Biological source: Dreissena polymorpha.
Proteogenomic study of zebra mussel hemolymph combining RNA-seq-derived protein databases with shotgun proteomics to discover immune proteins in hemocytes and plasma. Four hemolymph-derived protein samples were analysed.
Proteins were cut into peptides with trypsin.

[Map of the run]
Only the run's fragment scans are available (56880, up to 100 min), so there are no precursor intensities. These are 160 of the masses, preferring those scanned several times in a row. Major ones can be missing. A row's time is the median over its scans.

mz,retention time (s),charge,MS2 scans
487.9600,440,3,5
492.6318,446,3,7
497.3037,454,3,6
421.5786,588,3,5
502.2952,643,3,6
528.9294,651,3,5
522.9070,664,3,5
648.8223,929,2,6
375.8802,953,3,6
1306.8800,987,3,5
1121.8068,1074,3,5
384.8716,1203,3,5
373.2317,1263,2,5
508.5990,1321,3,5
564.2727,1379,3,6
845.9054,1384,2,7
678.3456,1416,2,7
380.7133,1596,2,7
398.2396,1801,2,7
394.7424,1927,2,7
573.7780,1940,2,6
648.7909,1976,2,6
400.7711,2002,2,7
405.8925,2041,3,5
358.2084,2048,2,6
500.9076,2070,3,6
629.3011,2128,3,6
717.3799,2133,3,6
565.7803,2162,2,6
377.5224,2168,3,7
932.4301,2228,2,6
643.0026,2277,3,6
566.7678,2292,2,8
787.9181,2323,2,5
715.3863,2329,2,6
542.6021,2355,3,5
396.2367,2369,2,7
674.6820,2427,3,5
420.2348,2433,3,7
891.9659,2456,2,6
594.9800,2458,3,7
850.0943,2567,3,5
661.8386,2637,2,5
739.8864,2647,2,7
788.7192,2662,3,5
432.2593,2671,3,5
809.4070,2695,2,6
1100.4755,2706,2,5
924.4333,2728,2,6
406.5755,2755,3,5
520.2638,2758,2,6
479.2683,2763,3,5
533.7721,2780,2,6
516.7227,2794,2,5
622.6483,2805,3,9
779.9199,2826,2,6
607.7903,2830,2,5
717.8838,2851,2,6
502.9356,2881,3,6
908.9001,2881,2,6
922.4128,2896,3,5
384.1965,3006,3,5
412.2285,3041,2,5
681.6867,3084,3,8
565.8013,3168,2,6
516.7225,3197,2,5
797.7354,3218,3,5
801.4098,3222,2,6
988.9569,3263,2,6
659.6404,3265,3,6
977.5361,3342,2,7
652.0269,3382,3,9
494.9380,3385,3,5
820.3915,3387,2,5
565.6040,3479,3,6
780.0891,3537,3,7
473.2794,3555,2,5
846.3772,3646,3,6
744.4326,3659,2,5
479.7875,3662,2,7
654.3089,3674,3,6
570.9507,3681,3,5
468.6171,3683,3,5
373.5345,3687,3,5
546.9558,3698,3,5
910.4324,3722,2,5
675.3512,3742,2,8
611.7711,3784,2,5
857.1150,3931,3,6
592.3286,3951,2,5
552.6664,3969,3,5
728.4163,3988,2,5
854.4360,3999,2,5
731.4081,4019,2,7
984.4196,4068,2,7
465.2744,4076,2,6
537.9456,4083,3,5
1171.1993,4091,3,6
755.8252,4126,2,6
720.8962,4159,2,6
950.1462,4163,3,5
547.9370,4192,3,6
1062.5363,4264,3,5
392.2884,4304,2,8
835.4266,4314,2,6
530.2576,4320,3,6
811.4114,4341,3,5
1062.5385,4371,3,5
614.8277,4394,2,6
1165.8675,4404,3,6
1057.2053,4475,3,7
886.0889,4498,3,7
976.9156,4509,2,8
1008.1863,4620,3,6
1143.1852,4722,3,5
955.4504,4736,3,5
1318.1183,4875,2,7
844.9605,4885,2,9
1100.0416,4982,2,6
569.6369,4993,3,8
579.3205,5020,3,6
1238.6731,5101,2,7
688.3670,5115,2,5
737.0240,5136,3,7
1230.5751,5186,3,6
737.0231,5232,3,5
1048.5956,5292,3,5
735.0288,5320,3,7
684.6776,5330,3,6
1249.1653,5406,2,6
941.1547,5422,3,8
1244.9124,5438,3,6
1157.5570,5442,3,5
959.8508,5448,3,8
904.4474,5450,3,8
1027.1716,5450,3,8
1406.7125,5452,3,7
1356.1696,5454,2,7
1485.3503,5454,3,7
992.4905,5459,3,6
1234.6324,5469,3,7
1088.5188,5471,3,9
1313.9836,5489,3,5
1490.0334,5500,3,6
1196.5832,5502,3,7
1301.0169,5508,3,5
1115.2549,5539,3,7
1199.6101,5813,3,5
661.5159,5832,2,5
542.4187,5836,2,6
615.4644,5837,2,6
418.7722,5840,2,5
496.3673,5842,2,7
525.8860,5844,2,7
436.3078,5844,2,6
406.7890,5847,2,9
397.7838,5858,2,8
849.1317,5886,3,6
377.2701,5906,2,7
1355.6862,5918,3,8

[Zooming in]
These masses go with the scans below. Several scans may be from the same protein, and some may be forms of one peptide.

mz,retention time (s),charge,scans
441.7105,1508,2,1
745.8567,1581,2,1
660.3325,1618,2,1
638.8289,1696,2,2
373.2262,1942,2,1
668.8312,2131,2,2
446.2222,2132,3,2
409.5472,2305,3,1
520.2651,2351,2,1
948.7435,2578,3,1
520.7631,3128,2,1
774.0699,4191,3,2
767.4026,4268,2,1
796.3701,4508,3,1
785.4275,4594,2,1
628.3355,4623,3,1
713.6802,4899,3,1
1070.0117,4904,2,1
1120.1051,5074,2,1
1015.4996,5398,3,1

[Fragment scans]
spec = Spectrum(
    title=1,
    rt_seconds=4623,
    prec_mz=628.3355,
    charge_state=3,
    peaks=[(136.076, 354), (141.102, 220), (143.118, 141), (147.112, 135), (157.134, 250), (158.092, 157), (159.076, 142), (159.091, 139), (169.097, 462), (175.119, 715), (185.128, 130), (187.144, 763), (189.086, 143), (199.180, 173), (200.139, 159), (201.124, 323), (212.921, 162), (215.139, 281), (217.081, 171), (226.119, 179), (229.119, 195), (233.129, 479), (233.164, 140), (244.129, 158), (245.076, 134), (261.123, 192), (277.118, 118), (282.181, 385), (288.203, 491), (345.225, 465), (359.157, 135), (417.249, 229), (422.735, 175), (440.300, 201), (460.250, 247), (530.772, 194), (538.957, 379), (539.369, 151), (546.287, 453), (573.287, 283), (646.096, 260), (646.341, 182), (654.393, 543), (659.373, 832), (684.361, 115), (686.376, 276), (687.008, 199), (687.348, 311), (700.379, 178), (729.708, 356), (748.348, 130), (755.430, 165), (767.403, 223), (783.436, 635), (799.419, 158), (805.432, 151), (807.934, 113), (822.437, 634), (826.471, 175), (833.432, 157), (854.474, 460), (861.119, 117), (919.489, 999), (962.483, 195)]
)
Rank 1: TLDKDIFEPYLEEIR at M+2
Probability: 90%
Matched peaks: imm(Y) at 136.076 | y(1)-NH3 at 158.092 | y(1) at 175.119 | a(2) at 187.144 | int(LD-CO) at 201.124 | b(2) at 215.139 | int(LD) at 229.119 | int(PY-CO) at 233.129 | int(DK) at 244.129 | int(PY) at 261.123 | int(FE) at 277.118 | y(2) at 288.203 | int(DKD) at 359.157 | y(3) at 417.249 | y(7) 2+ at 460.250 | y(4) at 546.287 | b(5) at 573.287 | y(5) at 659.373 | b(6) at 686.376 | y(12)-H2O 2+ at 767.403 | y(6) at 822.437 | y(7) at 919.489 | b(8) at 962.483

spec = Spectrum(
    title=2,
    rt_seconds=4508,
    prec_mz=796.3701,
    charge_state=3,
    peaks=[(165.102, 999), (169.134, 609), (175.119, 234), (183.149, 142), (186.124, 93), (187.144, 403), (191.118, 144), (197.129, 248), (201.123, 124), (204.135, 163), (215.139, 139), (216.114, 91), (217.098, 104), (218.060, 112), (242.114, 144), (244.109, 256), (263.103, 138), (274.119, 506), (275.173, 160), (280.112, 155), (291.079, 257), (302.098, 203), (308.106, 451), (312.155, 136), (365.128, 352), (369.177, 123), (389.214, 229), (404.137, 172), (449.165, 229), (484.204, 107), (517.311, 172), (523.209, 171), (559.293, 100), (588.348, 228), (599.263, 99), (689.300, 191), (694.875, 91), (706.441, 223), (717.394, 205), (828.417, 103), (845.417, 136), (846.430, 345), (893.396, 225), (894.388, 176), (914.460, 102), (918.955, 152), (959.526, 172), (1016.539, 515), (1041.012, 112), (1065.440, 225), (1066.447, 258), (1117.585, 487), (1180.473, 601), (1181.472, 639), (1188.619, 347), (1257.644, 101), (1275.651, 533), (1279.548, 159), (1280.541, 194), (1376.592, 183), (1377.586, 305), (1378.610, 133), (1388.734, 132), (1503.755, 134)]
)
Rank 1: FC[+57.0215]GWFDADLSATGLEEAKNAGK
Probability: 99%
Matched peaks: y(2)-H2O at 186.124 | int(LS) at 201.123 | y(2) at 204.135 | int(GW-CO) at 216.114 | int(C[+57.0215]G) at 218.060 | int(GW) at 244.109 | int(FD) at 263.103 | y(3) at 275.173 | a(2) at 280.112 | int(DAD) at 302.098 | b(2) at 308.106 | b(3) at 365.128 | y(4) at 389.214 | int(C[+57.0215]GW) at 404.137 | int(FDAD) at 449.165 | y(5) at 517.311 | y(11) 2+ at 559.293 | y(6) at 588.348 | y(14) 2+ at 694.875 | y(7) at 717.394 | y(8)-H2O at 828.417 | y(17) 2+ at 845.417 | y(8) at 846.430 | y(18) 2+ at 918.955 | y(9) at 959.526 | y(10) at 1016.539 | y(11) at 1117.585 | b(10)-H2O at 1181.472 | y(12) at 1188.619 | y(13)-H2O at 1257.644 | y(13) at 1275.651 | y(14) at 1388.734 | y(15) at 1503.755
Likely also present: TIPVDGDFFC[+57.0215]YTR [z=2] - y(1) at 175.119 | b(2) at 215.139 | y(4) at 599.263 | y(6) at 893.396 | y(8) at 1065.440 | y(9) at 1180.473 | y(10) at 1279.548 | y(11) at 1376.592

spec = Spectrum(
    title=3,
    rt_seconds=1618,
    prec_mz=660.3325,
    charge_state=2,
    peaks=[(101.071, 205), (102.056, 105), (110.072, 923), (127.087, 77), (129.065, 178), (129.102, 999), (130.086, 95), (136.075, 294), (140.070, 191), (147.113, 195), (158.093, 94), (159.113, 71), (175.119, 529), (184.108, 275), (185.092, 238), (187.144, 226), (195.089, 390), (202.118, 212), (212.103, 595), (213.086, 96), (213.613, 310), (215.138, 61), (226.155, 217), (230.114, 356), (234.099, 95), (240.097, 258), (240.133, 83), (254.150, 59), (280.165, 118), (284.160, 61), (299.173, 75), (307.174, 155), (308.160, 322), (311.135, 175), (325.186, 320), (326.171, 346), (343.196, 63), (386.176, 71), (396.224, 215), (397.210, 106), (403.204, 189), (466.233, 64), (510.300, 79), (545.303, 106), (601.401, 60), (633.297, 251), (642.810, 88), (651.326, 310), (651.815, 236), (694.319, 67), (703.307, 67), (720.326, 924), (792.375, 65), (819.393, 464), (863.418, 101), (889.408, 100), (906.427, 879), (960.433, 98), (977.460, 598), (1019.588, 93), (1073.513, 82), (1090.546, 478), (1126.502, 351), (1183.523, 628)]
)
Rank 1: QTLASVSTENRN
Probability: 99%
Matched peaks: a(1) at 101.071 | imm(E) at 102.056 | int(TL-CO) at 187.144 | a(2) at 202.118 | b(2)-H2O at 212.103 | b(2)-NH3 at 213.086 | int(TL) at 215.138 | b(2) at 230.114 | b(3)-H2O at 325.186 | b(3)-NH3 at 326.171 | b(3) at 343.196 | y(3)-NH3 at 386.176 | b(4)-H2O at 396.224 | b(4)-NH3 at 397.210 | y(3) at 403.204 | y(5) at 633.297 | p-H2O 2+ at 651.326 | p-NH3 2+ at 651.815 | y(6) at 720.326 | y(7) at 819.393 | y(8) at 906.427 | y(9)-NH3 at 960.433 | y(9) at 977.460 | y(10)-NH3 at 1073.513 | y(10) at 1090.546

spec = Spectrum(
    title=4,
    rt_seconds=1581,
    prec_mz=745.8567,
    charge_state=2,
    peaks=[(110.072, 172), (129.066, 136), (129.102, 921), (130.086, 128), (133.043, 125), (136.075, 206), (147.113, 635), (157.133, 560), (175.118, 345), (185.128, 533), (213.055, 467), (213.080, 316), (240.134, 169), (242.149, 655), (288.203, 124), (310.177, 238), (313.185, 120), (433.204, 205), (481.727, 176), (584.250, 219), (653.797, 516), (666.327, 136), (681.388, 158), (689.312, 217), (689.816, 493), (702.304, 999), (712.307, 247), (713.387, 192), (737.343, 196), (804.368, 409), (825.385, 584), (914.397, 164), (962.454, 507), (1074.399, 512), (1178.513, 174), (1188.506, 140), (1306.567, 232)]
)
Rank 1: IAGASEHLQNC[+57.0215]YK
Probability: 99%
Matched peaks: imm(H) at 110.072 | int(AG) at 129.066 | y(1)-H2O at 129.102 | y(1)-NH3 at 130.086 | imm(C(cam)) at 133.043 | imm(Y) at 136.075 | y(1) at 147.113 | a(2) at 157.133 | b(2) at 185.128 | b(3) at 242.149 | y(2) at 310.177 | b(4) at 313.185 | y(7) 2+ at 481.727 | y(4) at 584.250 | y(11) 2+ at 653.797 | b(7) at 666.327 | y(12) 2+ at 689.312 | y(5) at 712.307 | p-NH3 2+ at 737.343 | y(6) at 825.385 | y(7) at 962.454 | y(9) at 1178.513 | y(11) at 1306.567

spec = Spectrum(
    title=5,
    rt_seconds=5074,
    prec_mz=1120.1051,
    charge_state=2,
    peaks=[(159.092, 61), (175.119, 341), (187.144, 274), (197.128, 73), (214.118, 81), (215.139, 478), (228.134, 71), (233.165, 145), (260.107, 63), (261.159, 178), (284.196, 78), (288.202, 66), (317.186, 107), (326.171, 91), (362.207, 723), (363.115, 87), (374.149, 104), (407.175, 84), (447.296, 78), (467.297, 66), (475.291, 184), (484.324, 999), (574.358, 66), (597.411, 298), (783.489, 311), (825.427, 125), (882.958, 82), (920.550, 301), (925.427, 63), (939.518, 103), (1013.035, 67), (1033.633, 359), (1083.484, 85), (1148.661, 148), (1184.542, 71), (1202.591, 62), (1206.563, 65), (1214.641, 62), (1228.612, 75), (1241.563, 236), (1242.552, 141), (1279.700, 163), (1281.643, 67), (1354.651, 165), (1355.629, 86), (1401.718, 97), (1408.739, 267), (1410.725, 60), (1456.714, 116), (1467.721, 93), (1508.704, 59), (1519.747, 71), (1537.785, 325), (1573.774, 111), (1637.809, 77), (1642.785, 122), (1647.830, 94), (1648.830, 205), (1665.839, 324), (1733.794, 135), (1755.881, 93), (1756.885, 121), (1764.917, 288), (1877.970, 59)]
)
Rank 1: TLFIVQEEMDLHWIPVIR
Probability: 99%
Matched peaks: imm(W) at 159.092 | y(1) at 175.119 | a(2) at 187.144 | b(2)-H2O at 197.128 | b(2) at 215.139 | int(VQ) at 228.134 | int(LF-CO) at 233.165 | int(LF) at 261.159 | y(2) at 288.202 | b(3) at 362.207 | a(4) at 447.296 | y(4)-NH3 at 467.297 | b(4) at 475.291 | y(4) at 484.324 | b(5) at 574.358 | y(5) at 597.411 | y(6) at 783.489 | y(14) 2+ at 882.958 | y(7) at 920.550 | y(16) 2+ at 1013.035 | y(8) at 1033.633 | y(9) at 1148.661 | b(10) at 1206.563 | y(10) at 1279.700 | y(11) at 1408.739 | b(12) at 1456.714 | y(12) at 1537.785 | b(13) at 1642.785 | y(13)-H2O at 1647.830 | y(13)-NH3 at 1648.830 | y(13) at 1665.839 | b(14) at 1755.881 | b(14) iso1 at 1756.885 | y(14) at 1764.917 | y(15) at 1877.970

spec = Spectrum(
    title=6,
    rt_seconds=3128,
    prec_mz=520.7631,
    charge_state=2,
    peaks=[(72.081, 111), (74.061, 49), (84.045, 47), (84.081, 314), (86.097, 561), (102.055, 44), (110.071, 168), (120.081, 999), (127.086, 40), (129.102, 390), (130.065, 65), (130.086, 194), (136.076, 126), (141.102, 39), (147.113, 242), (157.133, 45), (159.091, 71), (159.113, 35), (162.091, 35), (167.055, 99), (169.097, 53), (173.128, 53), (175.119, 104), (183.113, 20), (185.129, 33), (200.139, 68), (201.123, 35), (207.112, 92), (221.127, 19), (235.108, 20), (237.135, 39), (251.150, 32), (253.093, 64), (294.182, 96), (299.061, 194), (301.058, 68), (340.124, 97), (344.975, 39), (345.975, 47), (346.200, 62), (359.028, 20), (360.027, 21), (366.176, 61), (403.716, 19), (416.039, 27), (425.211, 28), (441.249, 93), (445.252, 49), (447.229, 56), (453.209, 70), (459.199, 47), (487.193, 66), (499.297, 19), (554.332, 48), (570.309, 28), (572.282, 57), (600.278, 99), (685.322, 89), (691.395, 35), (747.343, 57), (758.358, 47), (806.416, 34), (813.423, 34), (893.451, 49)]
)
Rank 1: FSDHIFFK
Probability: 99%
Matched peaks: imm(K-NH3) at 84.081 | imm(L/I) at 86.097 | imm(H) at 110.071 | imm(F) at 120.081 | y(1)-H2O at 129.102 | y(1)-NH3 at 130.086 | y(1) at 147.113 | a(2) at 207.112 | b(2) at 235.108 | int(HI) at 251.150 | int(DH) at 253.093 | y(2) at 294.182 | int(SDH) at 340.124 | y(5) 2+ at 346.200 | int(DHI) at 366.176 | y(6) 2+ at 403.716 | y(3) at 441.249 | y(7) 2+ at 447.229 | int(SDHI) at 453.209 | a(4) at 459.199 | b(4) at 487.193 | y(4) at 554.332 | a(5) at 572.282 | b(5) at 600.278 | y(5) at 691.395 | b(6) at 747.343 | y(6) at 806.416 | y(7) at 893.451

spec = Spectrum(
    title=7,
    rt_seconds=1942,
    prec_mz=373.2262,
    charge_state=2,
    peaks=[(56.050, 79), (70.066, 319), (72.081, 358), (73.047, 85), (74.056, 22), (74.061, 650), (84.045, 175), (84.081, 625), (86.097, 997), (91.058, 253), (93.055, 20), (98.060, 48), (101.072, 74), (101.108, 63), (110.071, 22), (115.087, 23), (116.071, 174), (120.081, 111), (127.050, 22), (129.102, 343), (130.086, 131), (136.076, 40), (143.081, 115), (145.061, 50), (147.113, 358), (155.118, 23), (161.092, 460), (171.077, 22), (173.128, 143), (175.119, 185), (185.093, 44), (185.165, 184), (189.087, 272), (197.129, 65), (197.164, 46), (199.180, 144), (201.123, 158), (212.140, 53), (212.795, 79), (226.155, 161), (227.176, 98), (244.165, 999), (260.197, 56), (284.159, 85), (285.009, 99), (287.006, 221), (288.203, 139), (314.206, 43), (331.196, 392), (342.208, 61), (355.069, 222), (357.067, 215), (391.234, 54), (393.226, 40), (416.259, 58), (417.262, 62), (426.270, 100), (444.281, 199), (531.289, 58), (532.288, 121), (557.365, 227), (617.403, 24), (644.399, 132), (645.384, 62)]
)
Rank 1: TSLLSPK
Probability: 99%
Matched peaks: imm(P) at 70.066 | a(1) at 74.061 | imm(K-NH3) at 84.081 | imm(L/I) at 86.097 | imm(K) at 101.108 | y(1)-H2O at 129.102 | y(1)-NH3 at 130.086 | y(1) at 147.113 | a(2) at 161.092 | b(2)-H2O at 171.077 | int(SL-CO) at 173.128 | int(SP) at 185.093 | b(2) at 189.087 | int(LL-CO) at 199.180 | int(SL) at 201.123 | y(2)-H2O at 226.155 | int(LL) at 227.176 | y(2) at 244.165 | b(3)-H2O at 284.159 | int(SLL) at 314.206 | y(3) at 331.196 | y(4)-H2O at 426.270 | y(4) at 444.281 | y(5) at 557.365 | y(6) at 644.399

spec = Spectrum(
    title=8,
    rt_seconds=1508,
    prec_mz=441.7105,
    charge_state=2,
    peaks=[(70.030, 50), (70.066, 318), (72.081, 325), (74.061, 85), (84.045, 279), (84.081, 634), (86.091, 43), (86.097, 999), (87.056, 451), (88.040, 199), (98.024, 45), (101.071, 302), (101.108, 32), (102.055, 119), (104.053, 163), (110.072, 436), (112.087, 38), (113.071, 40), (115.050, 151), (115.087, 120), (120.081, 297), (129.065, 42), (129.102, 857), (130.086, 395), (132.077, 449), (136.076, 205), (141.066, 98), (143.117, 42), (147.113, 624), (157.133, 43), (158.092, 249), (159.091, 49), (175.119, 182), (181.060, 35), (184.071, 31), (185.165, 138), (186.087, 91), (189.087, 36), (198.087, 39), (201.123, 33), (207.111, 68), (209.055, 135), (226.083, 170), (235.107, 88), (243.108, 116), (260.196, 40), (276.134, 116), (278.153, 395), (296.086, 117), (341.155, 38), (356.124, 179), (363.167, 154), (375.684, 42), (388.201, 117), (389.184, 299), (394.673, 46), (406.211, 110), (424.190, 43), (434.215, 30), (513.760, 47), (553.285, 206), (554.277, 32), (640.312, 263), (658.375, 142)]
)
Rank 1: NQSFQMK
Probability: 99%
Matched peaks: imm(Q-NH3) at 84.045 | imm(K-NH3) at 84.081 | a(1) at 87.056 | imm(Q) at 101.071 | imm(K) at 101.108 | imm(M) at 104.053 | imm(F) at 120.081 | y(1)-H2O at 129.102 | y(1)-NH3 at 130.086 | y(1) at 147.113 | b(2)-NH3 at 226.083 | b(2) at 243.108 | y(2) at 278.153 | int(QSF) at 363.167 | y(6)-H2O 2+ at 375.684 | y(3)-H2O at 388.201 | y(3)-NH3 at 389.184 | y(3) at 406.211 | y(4) at 553.285 | y(5) at 640.312

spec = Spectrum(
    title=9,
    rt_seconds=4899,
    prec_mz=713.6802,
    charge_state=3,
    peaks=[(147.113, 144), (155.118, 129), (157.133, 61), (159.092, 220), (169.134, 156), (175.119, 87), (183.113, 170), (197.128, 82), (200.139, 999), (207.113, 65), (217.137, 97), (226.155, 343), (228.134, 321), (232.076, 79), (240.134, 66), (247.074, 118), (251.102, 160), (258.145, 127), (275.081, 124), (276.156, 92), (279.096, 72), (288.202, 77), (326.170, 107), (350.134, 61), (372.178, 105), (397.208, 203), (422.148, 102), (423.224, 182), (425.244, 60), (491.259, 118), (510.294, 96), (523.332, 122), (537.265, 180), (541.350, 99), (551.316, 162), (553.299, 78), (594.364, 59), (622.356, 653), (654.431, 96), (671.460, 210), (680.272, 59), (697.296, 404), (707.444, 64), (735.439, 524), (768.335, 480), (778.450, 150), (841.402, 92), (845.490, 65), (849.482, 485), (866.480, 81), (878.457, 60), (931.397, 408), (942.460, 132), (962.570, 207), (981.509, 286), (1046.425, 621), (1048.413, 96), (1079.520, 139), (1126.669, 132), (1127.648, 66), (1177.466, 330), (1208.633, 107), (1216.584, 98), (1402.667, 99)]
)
Rank 1: NLPKPVDALMEYAC[+57.0215]NFEK
Probability: 90%
Matched peaks: y(1) at 147.113 | a(2) at 200.139 | b(2) at 228.134 | y(2)-H2O at 258.145 | y(2) at 276.156 | int(C[+57.0215]NF) at 422.148 | y(3) at 423.224 | y(4) at 537.265 | y(5)-NH3 at 680.272 | y(5) at 697.296 | y(6) at 768.335 | y(7) at 931.397 | b(11) at 1208.633

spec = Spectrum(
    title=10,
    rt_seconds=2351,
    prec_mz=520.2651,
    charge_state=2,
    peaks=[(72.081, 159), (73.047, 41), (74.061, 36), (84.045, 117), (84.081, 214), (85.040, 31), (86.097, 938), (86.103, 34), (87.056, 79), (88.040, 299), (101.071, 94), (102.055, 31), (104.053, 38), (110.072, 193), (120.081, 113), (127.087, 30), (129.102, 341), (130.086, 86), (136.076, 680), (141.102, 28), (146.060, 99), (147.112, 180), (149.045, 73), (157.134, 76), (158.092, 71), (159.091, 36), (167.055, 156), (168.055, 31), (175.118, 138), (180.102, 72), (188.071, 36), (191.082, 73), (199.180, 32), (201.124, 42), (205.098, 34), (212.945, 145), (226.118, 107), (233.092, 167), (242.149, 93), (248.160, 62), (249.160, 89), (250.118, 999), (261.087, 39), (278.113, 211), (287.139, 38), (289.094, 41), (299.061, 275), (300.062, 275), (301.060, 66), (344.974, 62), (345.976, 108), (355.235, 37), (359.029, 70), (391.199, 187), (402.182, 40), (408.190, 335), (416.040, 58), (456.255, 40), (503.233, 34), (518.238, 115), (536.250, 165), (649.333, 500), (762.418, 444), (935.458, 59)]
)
Rank 1: NYLLQC[+57.0215]TK
Probability: 99%
Matched peaks: imm(T) at 74.061 | imm(Q-NH3) at 84.045 | imm(K-NH3) at 84.081 | imm(L/I) at 86.097 | a(1) at 87.056 | imm(Q) at 101.071 | y(1)-H2O at 129.102 | y(1)-NH3 at 130.086 | imm(Y) at 136.076 | y(1) at 147.112 | int(LQ) at 242.149 | y(2) at 248.160 | a(2) at 250.118 | b(2)-NH3 at 261.087 | b(2) at 278.113 | int(QC[+57.0215]) at 289.094 | int(LLQ) at 355.235 | b(3) at 391.199 | int(LQC[+57.0215]) at 402.182 | y(3) at 408.190 | y(4)-H2O at 518.238 | y(4) at 536.250 | y(5) at 649.333 | y(6) at 762.418

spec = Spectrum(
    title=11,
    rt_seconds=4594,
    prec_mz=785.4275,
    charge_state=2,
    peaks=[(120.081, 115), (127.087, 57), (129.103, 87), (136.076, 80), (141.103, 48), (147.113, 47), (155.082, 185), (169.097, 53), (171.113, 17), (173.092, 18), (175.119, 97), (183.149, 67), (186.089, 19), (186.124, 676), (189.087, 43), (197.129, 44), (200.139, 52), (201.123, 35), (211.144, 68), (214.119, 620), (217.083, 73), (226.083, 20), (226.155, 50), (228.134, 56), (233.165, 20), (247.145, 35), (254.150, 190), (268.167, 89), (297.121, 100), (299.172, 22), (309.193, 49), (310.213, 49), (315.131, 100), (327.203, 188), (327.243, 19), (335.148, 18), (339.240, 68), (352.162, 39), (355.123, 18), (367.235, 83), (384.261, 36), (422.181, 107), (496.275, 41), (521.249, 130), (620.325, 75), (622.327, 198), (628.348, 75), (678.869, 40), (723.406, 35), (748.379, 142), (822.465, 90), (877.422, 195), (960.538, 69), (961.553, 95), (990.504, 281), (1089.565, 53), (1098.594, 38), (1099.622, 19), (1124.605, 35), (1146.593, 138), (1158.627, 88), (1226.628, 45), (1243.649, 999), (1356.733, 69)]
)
Rank 1: NVLPGVLEQVVSC[+57.0215]R
Probability: 99%
Matched peaks: int(PG-CO) at 127.087 | int(PG) at 155.082 | y(1) at 175.119 | int(LP-CO) at 183.149 | a(2) at 186.124 | int(QV-CO) at 200.139 | int(LP) at 211.144 | b(2) at 214.119 | int(QV) at 228.134 | int(PGV) at 254.150 | int(LPG) at 268.167 | b(3)-H2O at 309.193 | int(VLP) at 310.213 | b(3) at 327.203 | y(2) at 335.148 | int(VLPG) at 367.235 | y(3) at 422.181 | int(PGVLE) at 496.275 | y(4) at 521.249 | y(5) at 620.325 | y(11) 2+ at 622.327 | y(12) 2+ at 678.869 | y(6) at 748.379 | b(8) at 822.465 | y(7) at 877.422 | y(8) at 990.504 | y(9) at 1089.565 | y(10) at 1146.593 | y(11)-NH3 at 1226.628 | y(11) at 1243.649 | y(12) at 1356.733

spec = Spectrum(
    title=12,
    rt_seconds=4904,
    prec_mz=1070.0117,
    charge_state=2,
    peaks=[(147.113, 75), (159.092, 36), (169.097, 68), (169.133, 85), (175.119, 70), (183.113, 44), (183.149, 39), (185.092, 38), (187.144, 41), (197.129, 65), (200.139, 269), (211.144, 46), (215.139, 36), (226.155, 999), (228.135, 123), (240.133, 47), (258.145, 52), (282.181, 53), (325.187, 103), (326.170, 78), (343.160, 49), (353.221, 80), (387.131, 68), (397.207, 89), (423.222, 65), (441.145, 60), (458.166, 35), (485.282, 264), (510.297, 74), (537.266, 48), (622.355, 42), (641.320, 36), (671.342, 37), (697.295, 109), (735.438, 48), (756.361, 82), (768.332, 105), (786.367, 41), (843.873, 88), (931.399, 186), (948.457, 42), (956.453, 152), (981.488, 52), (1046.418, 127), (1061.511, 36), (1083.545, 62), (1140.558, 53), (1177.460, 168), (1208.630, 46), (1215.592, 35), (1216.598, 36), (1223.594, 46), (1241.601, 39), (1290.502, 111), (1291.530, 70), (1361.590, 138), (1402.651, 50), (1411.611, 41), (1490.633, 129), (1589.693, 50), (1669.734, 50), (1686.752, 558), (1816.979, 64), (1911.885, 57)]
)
Same neutral mass as scan 9, at another charge and at about the same time. Shared peaks include scan 9's b(2), b(11), y(1), y(3), y(4), y(5), y(6) and y(7).
Rank 1: NLPKPVDALMEYAC[+57.0215]NFEK
Probability: 99%
Matched peaks: y(1) at 147.113 | a(2) at 200.139 | b(2) at 228.135 | y(2)-H2O at 258.145 | b(3) at 325.187 | y(3) at 423.222 | y(4) at 537.266 | y(5) at 697.295 | y(6) at 768.332 | y(14) 2+ at 843.873 | y(7) at 931.399 | y(16) 2+ at 956.453 | p-NH3 2+ at 1061.511 | b(11) at 1208.630 | y(12) at 1490.633 | y(13) at 1589.693 | y(14)-NH3 at 1669.734 | y(14) at 1686.752 | y(16) at 1911.885

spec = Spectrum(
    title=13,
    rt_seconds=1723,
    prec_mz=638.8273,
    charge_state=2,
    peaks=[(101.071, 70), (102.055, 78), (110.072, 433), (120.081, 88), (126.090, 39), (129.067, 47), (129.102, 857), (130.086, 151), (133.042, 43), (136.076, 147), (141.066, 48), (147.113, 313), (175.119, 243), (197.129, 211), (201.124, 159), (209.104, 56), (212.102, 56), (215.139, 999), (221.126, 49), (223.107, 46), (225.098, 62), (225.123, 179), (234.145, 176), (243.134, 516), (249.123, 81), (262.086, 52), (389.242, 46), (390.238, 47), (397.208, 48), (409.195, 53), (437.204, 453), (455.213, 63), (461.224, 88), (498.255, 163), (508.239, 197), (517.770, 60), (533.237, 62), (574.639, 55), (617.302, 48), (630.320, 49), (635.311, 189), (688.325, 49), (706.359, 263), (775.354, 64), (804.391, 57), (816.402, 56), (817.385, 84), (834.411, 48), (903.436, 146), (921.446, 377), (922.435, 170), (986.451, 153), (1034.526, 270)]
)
Rank 1: ELLSQAHTYSK
Probability: 99%
Matched peaks: imm(Q) at 101.071 | a(1) at 102.055 | imm(H) at 110.072 | y(1)-H2O at 129.102 | y(1)-NH3 at 130.086 | imm(Y) at 136.076 | y(1) at 147.113 | int(LS) at 201.124 | int(AH) at 209.104 | a(2) at 215.139 | b(2)-H2O at 225.123 | y(2) at 234.145 | b(2) at 243.134 | y(3) at 397.208 | y(7)-NH3 2+ at 409.195 | y(8) 2+ at 461.224 | y(4) at 498.255 | y(9) 2+ at 517.770 | y(5)-H2O at 617.302 | p-NH3 2+ at 630.320 | y(5) at 635.311 | y(6) at 706.359 | y(7)-H2O at 816.402 | y(7)-NH3 at 817.385 | y(7) at 834.411 | y(8)-H2O at 903.436 | y(8) at 921.446 | y(9) at 1034.526

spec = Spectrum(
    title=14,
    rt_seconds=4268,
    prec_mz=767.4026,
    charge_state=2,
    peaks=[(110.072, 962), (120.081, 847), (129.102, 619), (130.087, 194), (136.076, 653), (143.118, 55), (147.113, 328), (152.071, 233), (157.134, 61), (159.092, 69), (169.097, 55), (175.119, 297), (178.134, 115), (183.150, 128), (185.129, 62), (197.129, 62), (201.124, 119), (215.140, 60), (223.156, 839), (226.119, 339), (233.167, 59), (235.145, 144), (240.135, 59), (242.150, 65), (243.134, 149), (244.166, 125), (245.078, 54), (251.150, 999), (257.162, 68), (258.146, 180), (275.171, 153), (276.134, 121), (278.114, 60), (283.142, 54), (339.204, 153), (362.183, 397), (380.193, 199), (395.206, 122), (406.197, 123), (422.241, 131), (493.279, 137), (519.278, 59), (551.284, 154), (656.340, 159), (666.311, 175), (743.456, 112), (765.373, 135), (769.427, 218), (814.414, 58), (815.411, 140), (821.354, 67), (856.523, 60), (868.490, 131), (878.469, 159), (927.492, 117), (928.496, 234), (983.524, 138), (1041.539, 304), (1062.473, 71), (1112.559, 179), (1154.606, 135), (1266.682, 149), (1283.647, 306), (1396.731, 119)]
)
Rank 1: HLELYLVDEFQK
Probability: 99%
Matched peaks: imm(H) at 110.072 | imm(F) at 120.081 | y(1)-H2O at 129.102 | y(1)-NH3 at 130.087 | imm(Y) at 136.076 | y(1) at 147.113 | int(LE-CO) at 215.140 | a(2) at 223.156 | int(LE) at 243.134 | int(DE) at 245.078 | b(2) at 251.150 | y(2)-H2O at 257.162 | y(2)-NH3 at 258.146 | y(2) at 275.171 | int(FQ) at 276.134 | b(3)-H2O at 362.183 | b(3) at 380.193 | int(ELY) at 406.197 | y(3) at 422.241 | b(4) at 493.279 | int(LELY) at 519.278 | y(4) at 551.284 | b(5) at 656.340 | y(5) at 666.311 | y(6) at 765.373 | b(6) at 769.427 | b(7) at 868.490 | y(7) at 878.469 | b(8) at 983.524 | y(8) at 1041.539 | b(9) at 1112.559 | y(9) at 1154.606 | y(10) at 1283.647 | y(11) at 1396.731

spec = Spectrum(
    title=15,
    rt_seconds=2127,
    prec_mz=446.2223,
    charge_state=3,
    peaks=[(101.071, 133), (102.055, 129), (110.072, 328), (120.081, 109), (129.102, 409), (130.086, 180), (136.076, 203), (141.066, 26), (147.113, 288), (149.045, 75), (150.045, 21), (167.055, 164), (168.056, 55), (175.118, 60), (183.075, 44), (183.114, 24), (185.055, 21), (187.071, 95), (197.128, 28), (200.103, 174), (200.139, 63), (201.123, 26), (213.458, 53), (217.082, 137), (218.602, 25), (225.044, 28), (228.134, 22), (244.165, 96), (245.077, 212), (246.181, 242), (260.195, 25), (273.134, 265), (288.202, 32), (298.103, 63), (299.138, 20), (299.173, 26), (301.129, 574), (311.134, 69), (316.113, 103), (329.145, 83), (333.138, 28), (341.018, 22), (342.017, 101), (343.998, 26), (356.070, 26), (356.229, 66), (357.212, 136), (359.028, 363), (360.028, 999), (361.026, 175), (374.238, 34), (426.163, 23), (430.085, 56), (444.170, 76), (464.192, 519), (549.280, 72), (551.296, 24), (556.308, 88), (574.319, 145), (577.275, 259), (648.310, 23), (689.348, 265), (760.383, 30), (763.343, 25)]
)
Rank 1: HYYLADEAQVK
Probability: 99%
Matched peaks: imm(Q) at 101.071 | imm(E) at 102.055 | imm(H) at 110.072 | y(1)-H2O at 129.102 | y(1)-NH3 at 130.086 | imm(Y) at 136.076 | y(1) at 147.113 | int(AD) at 187.071 | int(AQ) at 200.103 | int(QV-CO) at 200.139 | int(DE-CO) at 217.082 | int(QV) at 228.134 | int(DE) at 245.077 | y(2) at 246.181 | a(2) at 273.134 | int(ADE-H2O) at 298.103 | int(AQV) at 299.173 | b(2) at 301.129 | int(EAQ-H2O) at 311.134 | int(ADE) at 316.113 | int(EAQ) at 329.145 | y(3)-H2O at 356.229 | y(3)-NH3 at 357.212 | y(3) at 374.238 | int(DEAQ) at 444.170 | b(3) at 464.192 | a(4) at 549.280 | y(5)-H2O at 556.308 | y(5) at 574.319 | b(4) at 577.275 | b(5) at 648.310 | y(6) at 689.348 | y(7) at 760.383 | b(6) at 763.343

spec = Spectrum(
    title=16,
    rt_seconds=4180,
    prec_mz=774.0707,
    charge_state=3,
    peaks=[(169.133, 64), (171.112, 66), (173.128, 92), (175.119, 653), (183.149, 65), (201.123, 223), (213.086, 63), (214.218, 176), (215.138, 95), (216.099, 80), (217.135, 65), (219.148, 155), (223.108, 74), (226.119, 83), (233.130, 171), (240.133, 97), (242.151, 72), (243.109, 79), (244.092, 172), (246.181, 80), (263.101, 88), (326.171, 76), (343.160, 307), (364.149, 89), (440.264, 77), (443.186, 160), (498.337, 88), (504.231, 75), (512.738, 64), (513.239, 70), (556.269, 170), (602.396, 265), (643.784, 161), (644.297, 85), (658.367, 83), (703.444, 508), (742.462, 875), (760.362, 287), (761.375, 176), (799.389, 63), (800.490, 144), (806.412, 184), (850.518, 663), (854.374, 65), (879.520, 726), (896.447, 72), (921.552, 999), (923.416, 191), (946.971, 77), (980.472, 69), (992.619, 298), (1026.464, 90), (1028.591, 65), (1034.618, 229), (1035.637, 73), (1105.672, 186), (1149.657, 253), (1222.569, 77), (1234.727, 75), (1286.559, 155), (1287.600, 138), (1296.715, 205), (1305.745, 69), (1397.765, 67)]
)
Rank 1: M[+15.9949]LKEQNYTFDIAFTSVLKR
Probability: 99%
Matched peaks: y(1) at 175.119 | a(2) at 233.130 | int(QN) at 243.109 | int(FD) at 263.101 | int(TFD) at 364.149 | y(4)-NH3 at 498.337 | b(8)-NH3 2+ at 504.231 | b(8) 2+ at 512.738 | b(8) 2+ iso1 at 513.239 | y(5) at 602.396 | b(10) 2+ at 643.784 | y(6) at 703.444 | b(6) at 760.362 | y(7) at 850.518 | y(8) at 921.552 | b(7) at 923.416 | y(9) at 1034.618 | y(10) at 1149.657 | b(10)-CH4SO at 1222.569 | b(10) at 1286.559 | y(11) at 1296.715 | y(12) at 1397.765

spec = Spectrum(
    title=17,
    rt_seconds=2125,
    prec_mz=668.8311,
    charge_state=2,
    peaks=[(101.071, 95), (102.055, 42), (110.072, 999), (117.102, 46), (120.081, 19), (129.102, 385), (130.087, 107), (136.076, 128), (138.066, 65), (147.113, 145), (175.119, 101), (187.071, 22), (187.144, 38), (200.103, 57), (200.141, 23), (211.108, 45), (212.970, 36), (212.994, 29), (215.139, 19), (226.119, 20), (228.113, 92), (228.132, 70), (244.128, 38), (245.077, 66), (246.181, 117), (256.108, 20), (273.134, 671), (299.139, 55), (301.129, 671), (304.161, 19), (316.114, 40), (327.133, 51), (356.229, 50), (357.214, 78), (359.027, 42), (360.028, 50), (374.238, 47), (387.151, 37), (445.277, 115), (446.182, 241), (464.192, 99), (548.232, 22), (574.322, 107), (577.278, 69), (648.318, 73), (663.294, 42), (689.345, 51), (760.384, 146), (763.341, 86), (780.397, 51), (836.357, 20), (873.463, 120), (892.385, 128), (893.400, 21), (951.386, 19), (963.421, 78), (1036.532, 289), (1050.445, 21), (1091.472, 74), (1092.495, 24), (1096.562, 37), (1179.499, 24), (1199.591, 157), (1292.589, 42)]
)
The same neutral mass as scan 15, at another charge and at about the same time. Shared peaks include that scan's b(5), b(6), y(1), y(2), y(3), y(5), y(6) and y(7).
Rank 1: HYYLADEAQVK
Probability: 99%
Matched peaks: imm(Q) at 101.071 | imm(E) at 102.055 | imm(H) at 110.072 | y(1)-H2O at 129.102 | y(1)-NH3 at 130.087 | imm(Y) at 136.076 | y(1) at 147.113 | int(AD) at 187.071 | int(AQ) at 200.103 | int(QV-CO) at 200.141 | int(QV) at 228.132 | int(DE) at 245.077 | y(2) at 246.181 | a(2) at 273.134 | int(YY-CO) at 299.139 | b(2) at 301.129 | int(ADE) at 316.114 | int(YY) at 327.133 | y(3)-H2O at 356.229 | y(3)-NH3 at 357.214 | y(3) at 374.238 | int(ADEA) at 387.151 | y(4) at 445.277 | b(3)-H2O at 446.182 | b(3) at 464.192 | y(5) at 574.322 | b(4) at 577.278 | b(5) at 648.318 | y(6) at 689.345 | y(7) at 760.384 | b(6) at 763.341 | y(8) at 873.463 | b(7) at 892.385 | b(8) at 963.421 | y(9) at 1036.532 | b(9) at 1091.472 | y(10) at 1199.591

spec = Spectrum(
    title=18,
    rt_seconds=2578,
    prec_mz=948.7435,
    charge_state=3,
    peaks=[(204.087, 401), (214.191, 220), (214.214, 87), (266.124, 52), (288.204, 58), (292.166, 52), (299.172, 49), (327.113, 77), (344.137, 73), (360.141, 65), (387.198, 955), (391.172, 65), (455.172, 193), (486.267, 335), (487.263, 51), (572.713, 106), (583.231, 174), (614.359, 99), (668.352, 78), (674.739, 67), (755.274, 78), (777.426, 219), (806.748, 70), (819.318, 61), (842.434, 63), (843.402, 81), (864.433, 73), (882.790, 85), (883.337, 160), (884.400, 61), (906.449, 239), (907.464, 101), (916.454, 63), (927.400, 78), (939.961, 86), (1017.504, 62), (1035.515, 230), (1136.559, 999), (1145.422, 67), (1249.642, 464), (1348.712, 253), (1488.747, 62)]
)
Rank 1: no peptide assigned

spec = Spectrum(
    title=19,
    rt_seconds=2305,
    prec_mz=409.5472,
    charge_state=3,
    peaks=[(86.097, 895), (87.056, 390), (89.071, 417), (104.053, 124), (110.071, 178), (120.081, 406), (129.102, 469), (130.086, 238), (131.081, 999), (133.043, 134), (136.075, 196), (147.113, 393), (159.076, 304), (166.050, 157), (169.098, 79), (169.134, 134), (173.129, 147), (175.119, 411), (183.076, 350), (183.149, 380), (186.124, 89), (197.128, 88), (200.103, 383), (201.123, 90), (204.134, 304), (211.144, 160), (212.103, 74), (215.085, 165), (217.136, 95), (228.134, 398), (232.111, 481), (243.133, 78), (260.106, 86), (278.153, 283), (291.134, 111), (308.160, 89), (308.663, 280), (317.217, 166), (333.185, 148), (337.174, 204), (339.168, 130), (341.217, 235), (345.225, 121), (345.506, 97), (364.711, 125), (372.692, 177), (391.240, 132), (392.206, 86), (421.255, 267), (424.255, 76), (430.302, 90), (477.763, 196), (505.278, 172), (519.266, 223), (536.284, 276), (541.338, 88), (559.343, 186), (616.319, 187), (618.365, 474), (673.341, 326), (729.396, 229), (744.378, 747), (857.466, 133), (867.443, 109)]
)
Rank 1: SANPIAHDFVR
Probability: 99%
Matched peaks: imm(L/I) at 86.097 | imm(N) at 87.056 | imm(H) at 110.071 | imm(F) at 120.081 | a(2) at 131.081 | b(2) at 159.076 | y(1) at 175.119 | y(5) 2+ at 337.174 | y(6) 2+ at 372.692 | y(3) at 421.255 | y(8) 2+ at 477.763 | y(4) at 536.284 | y(5) at 673.341 | y(6) at 744.378 | y(7) at 857.466

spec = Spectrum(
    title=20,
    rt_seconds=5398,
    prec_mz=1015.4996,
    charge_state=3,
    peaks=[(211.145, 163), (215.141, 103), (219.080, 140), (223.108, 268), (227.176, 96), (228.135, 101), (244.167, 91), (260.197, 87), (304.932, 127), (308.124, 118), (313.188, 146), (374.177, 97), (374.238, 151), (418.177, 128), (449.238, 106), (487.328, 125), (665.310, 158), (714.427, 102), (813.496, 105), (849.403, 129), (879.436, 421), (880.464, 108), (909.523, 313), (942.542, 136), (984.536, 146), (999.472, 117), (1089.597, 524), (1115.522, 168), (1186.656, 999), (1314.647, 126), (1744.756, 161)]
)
Rank 1: SYGASFDEREC[+57.0215]LLTDLPFEVLQNIAR at M+1
Probability: 90%
Matched peaks: int(LP) at 211.145 | int(LT) at 215.141 | a(2) at 223.108 | int(LL) at 227.176 | int(NI) at 228.135 | b(3) at 308.124 | y(6) at 714.427 | y(7) at 813.496 | y(8) at 942.542 | y(9) at 1089.597 | y(10) at 1186.656 | b(15) at 1744.756

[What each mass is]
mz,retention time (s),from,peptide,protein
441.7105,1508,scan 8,NQSFQMK,Vacuolar protein sorting-associated protein 35 (A0A9D4L1Z8)
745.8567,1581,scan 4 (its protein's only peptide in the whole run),IAGASEHLQNC[+57.0215]YK,DUF7789 domain-containing protein (A0A9D4EC86) (rests on one peptide)
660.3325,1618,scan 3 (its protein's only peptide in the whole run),QTLASVSTENRN,Uncharacterized protein (A0A9D4FAR2) (rests on one peptide)
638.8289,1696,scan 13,ELLSQAHTYSK,G protein-coupled receptor kinase (A0A9D4MVN8)
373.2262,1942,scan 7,TSLLSPK,Vacuolar protein sorting-associated protein 35 (A0A9D4L1Z8)
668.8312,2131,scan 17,HYYLADEAQVK,Phosphoglycerate mutase (A0A9D4ESX3)
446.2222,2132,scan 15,HYYLADEAQVK,Phosphoglycerate mutase (A0A9D4ESX3)
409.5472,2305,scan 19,SANPIAHDFVR,Phosphatidylinositol-specific phospholipase C X domain-containing protein (A0A9D4G5N2)
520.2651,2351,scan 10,NYLLQC[+57.0215]TK,Vacuolar protein sorting-associated protein 35 (A0A9D4L1Z8)
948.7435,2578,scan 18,unlabelled,-
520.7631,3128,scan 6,FSDHIFFK,Phosphatidylinositol-specific phospholipase C X domain-containing protein (A0A9D4G5N2)
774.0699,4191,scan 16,M[+15.9949]LKEQNYTFDIAFTSVLKR,Phosphoglycerate mutase (A0A9D4ESX3)
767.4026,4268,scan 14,HLELYLVDEFQK,Vacuolar protein sorting-associated protein 35 (A0A9D4L1Z8)
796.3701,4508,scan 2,FC[+57.0215]GWFDADLSATGLEEAKNAGK,Phosphoglycerate mutase (A0A9D4ESX3)
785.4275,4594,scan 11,NVLPGVLEQVVSC[+57.0215]R,Vacuolar protein sorting-associated protein 35 (A0A9D4L1Z8)
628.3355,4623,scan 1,TLDKDIFEPYLEEIR at M+2,G protein-coupled receptor kinase (A0A9D4MVN8)
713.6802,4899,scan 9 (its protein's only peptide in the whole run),NLPKPVDALMEYAC[+57.0215]NFEK,Alpha-macroglobulin receptor-binding domain-containing protein (A0A9D4L2A4) (rests on one peptide)
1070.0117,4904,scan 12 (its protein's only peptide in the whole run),NLPKPVDALMEYAC[+57.0215]NFEK,Alpha-macroglobulin receptor-binding domain-containing protein (A0A9D4L2A4) (rests on one peptide)
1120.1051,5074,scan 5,TLFIVQEEMDLHWIPVIR,Phosphoglycerate mutase (A0A9D4ESX3)
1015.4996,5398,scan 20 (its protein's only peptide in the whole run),SYGASFDEREC[+57.0215]LLTDLPFEVLQNIAR at M+1,F-box only protein 30 (A0A9D4S191) (rests on one peptide)

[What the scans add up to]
- Scans 1 and 13: 2 peptides of G protein-coupled receptor kinase (DPMN_008200, A0A9D4MVN8). These scans cover residues 52-62 and 80-94 of its 350 residues.
- Scans 2, 5, 15, 16 and 17: 4 peptides of Phosphoglycerate mutase (DPMN_164016, A0A9D4ESX3). These scans cover residues 23-63, 67-84 and 228-238 of its 251 residues.
- Scans 6 and 19: 2 peptides of Phosphatidylinositol-specific phospholipase C X domain-containing protein (DPMN_137937, A0A9D4G5N2). These scans cover residues 148-155 and 244-254 of its 280 residues.
- Scans 7, 8, 10, 11 and 14: 5 peptides of Vacuolar protein sorting-associated protein 35 (DPMN_092292, A0A9D4L1Z8). These scans cover residues 23-29, 53-59, 74-85, 149-156 and 242-255 of its 517 residues.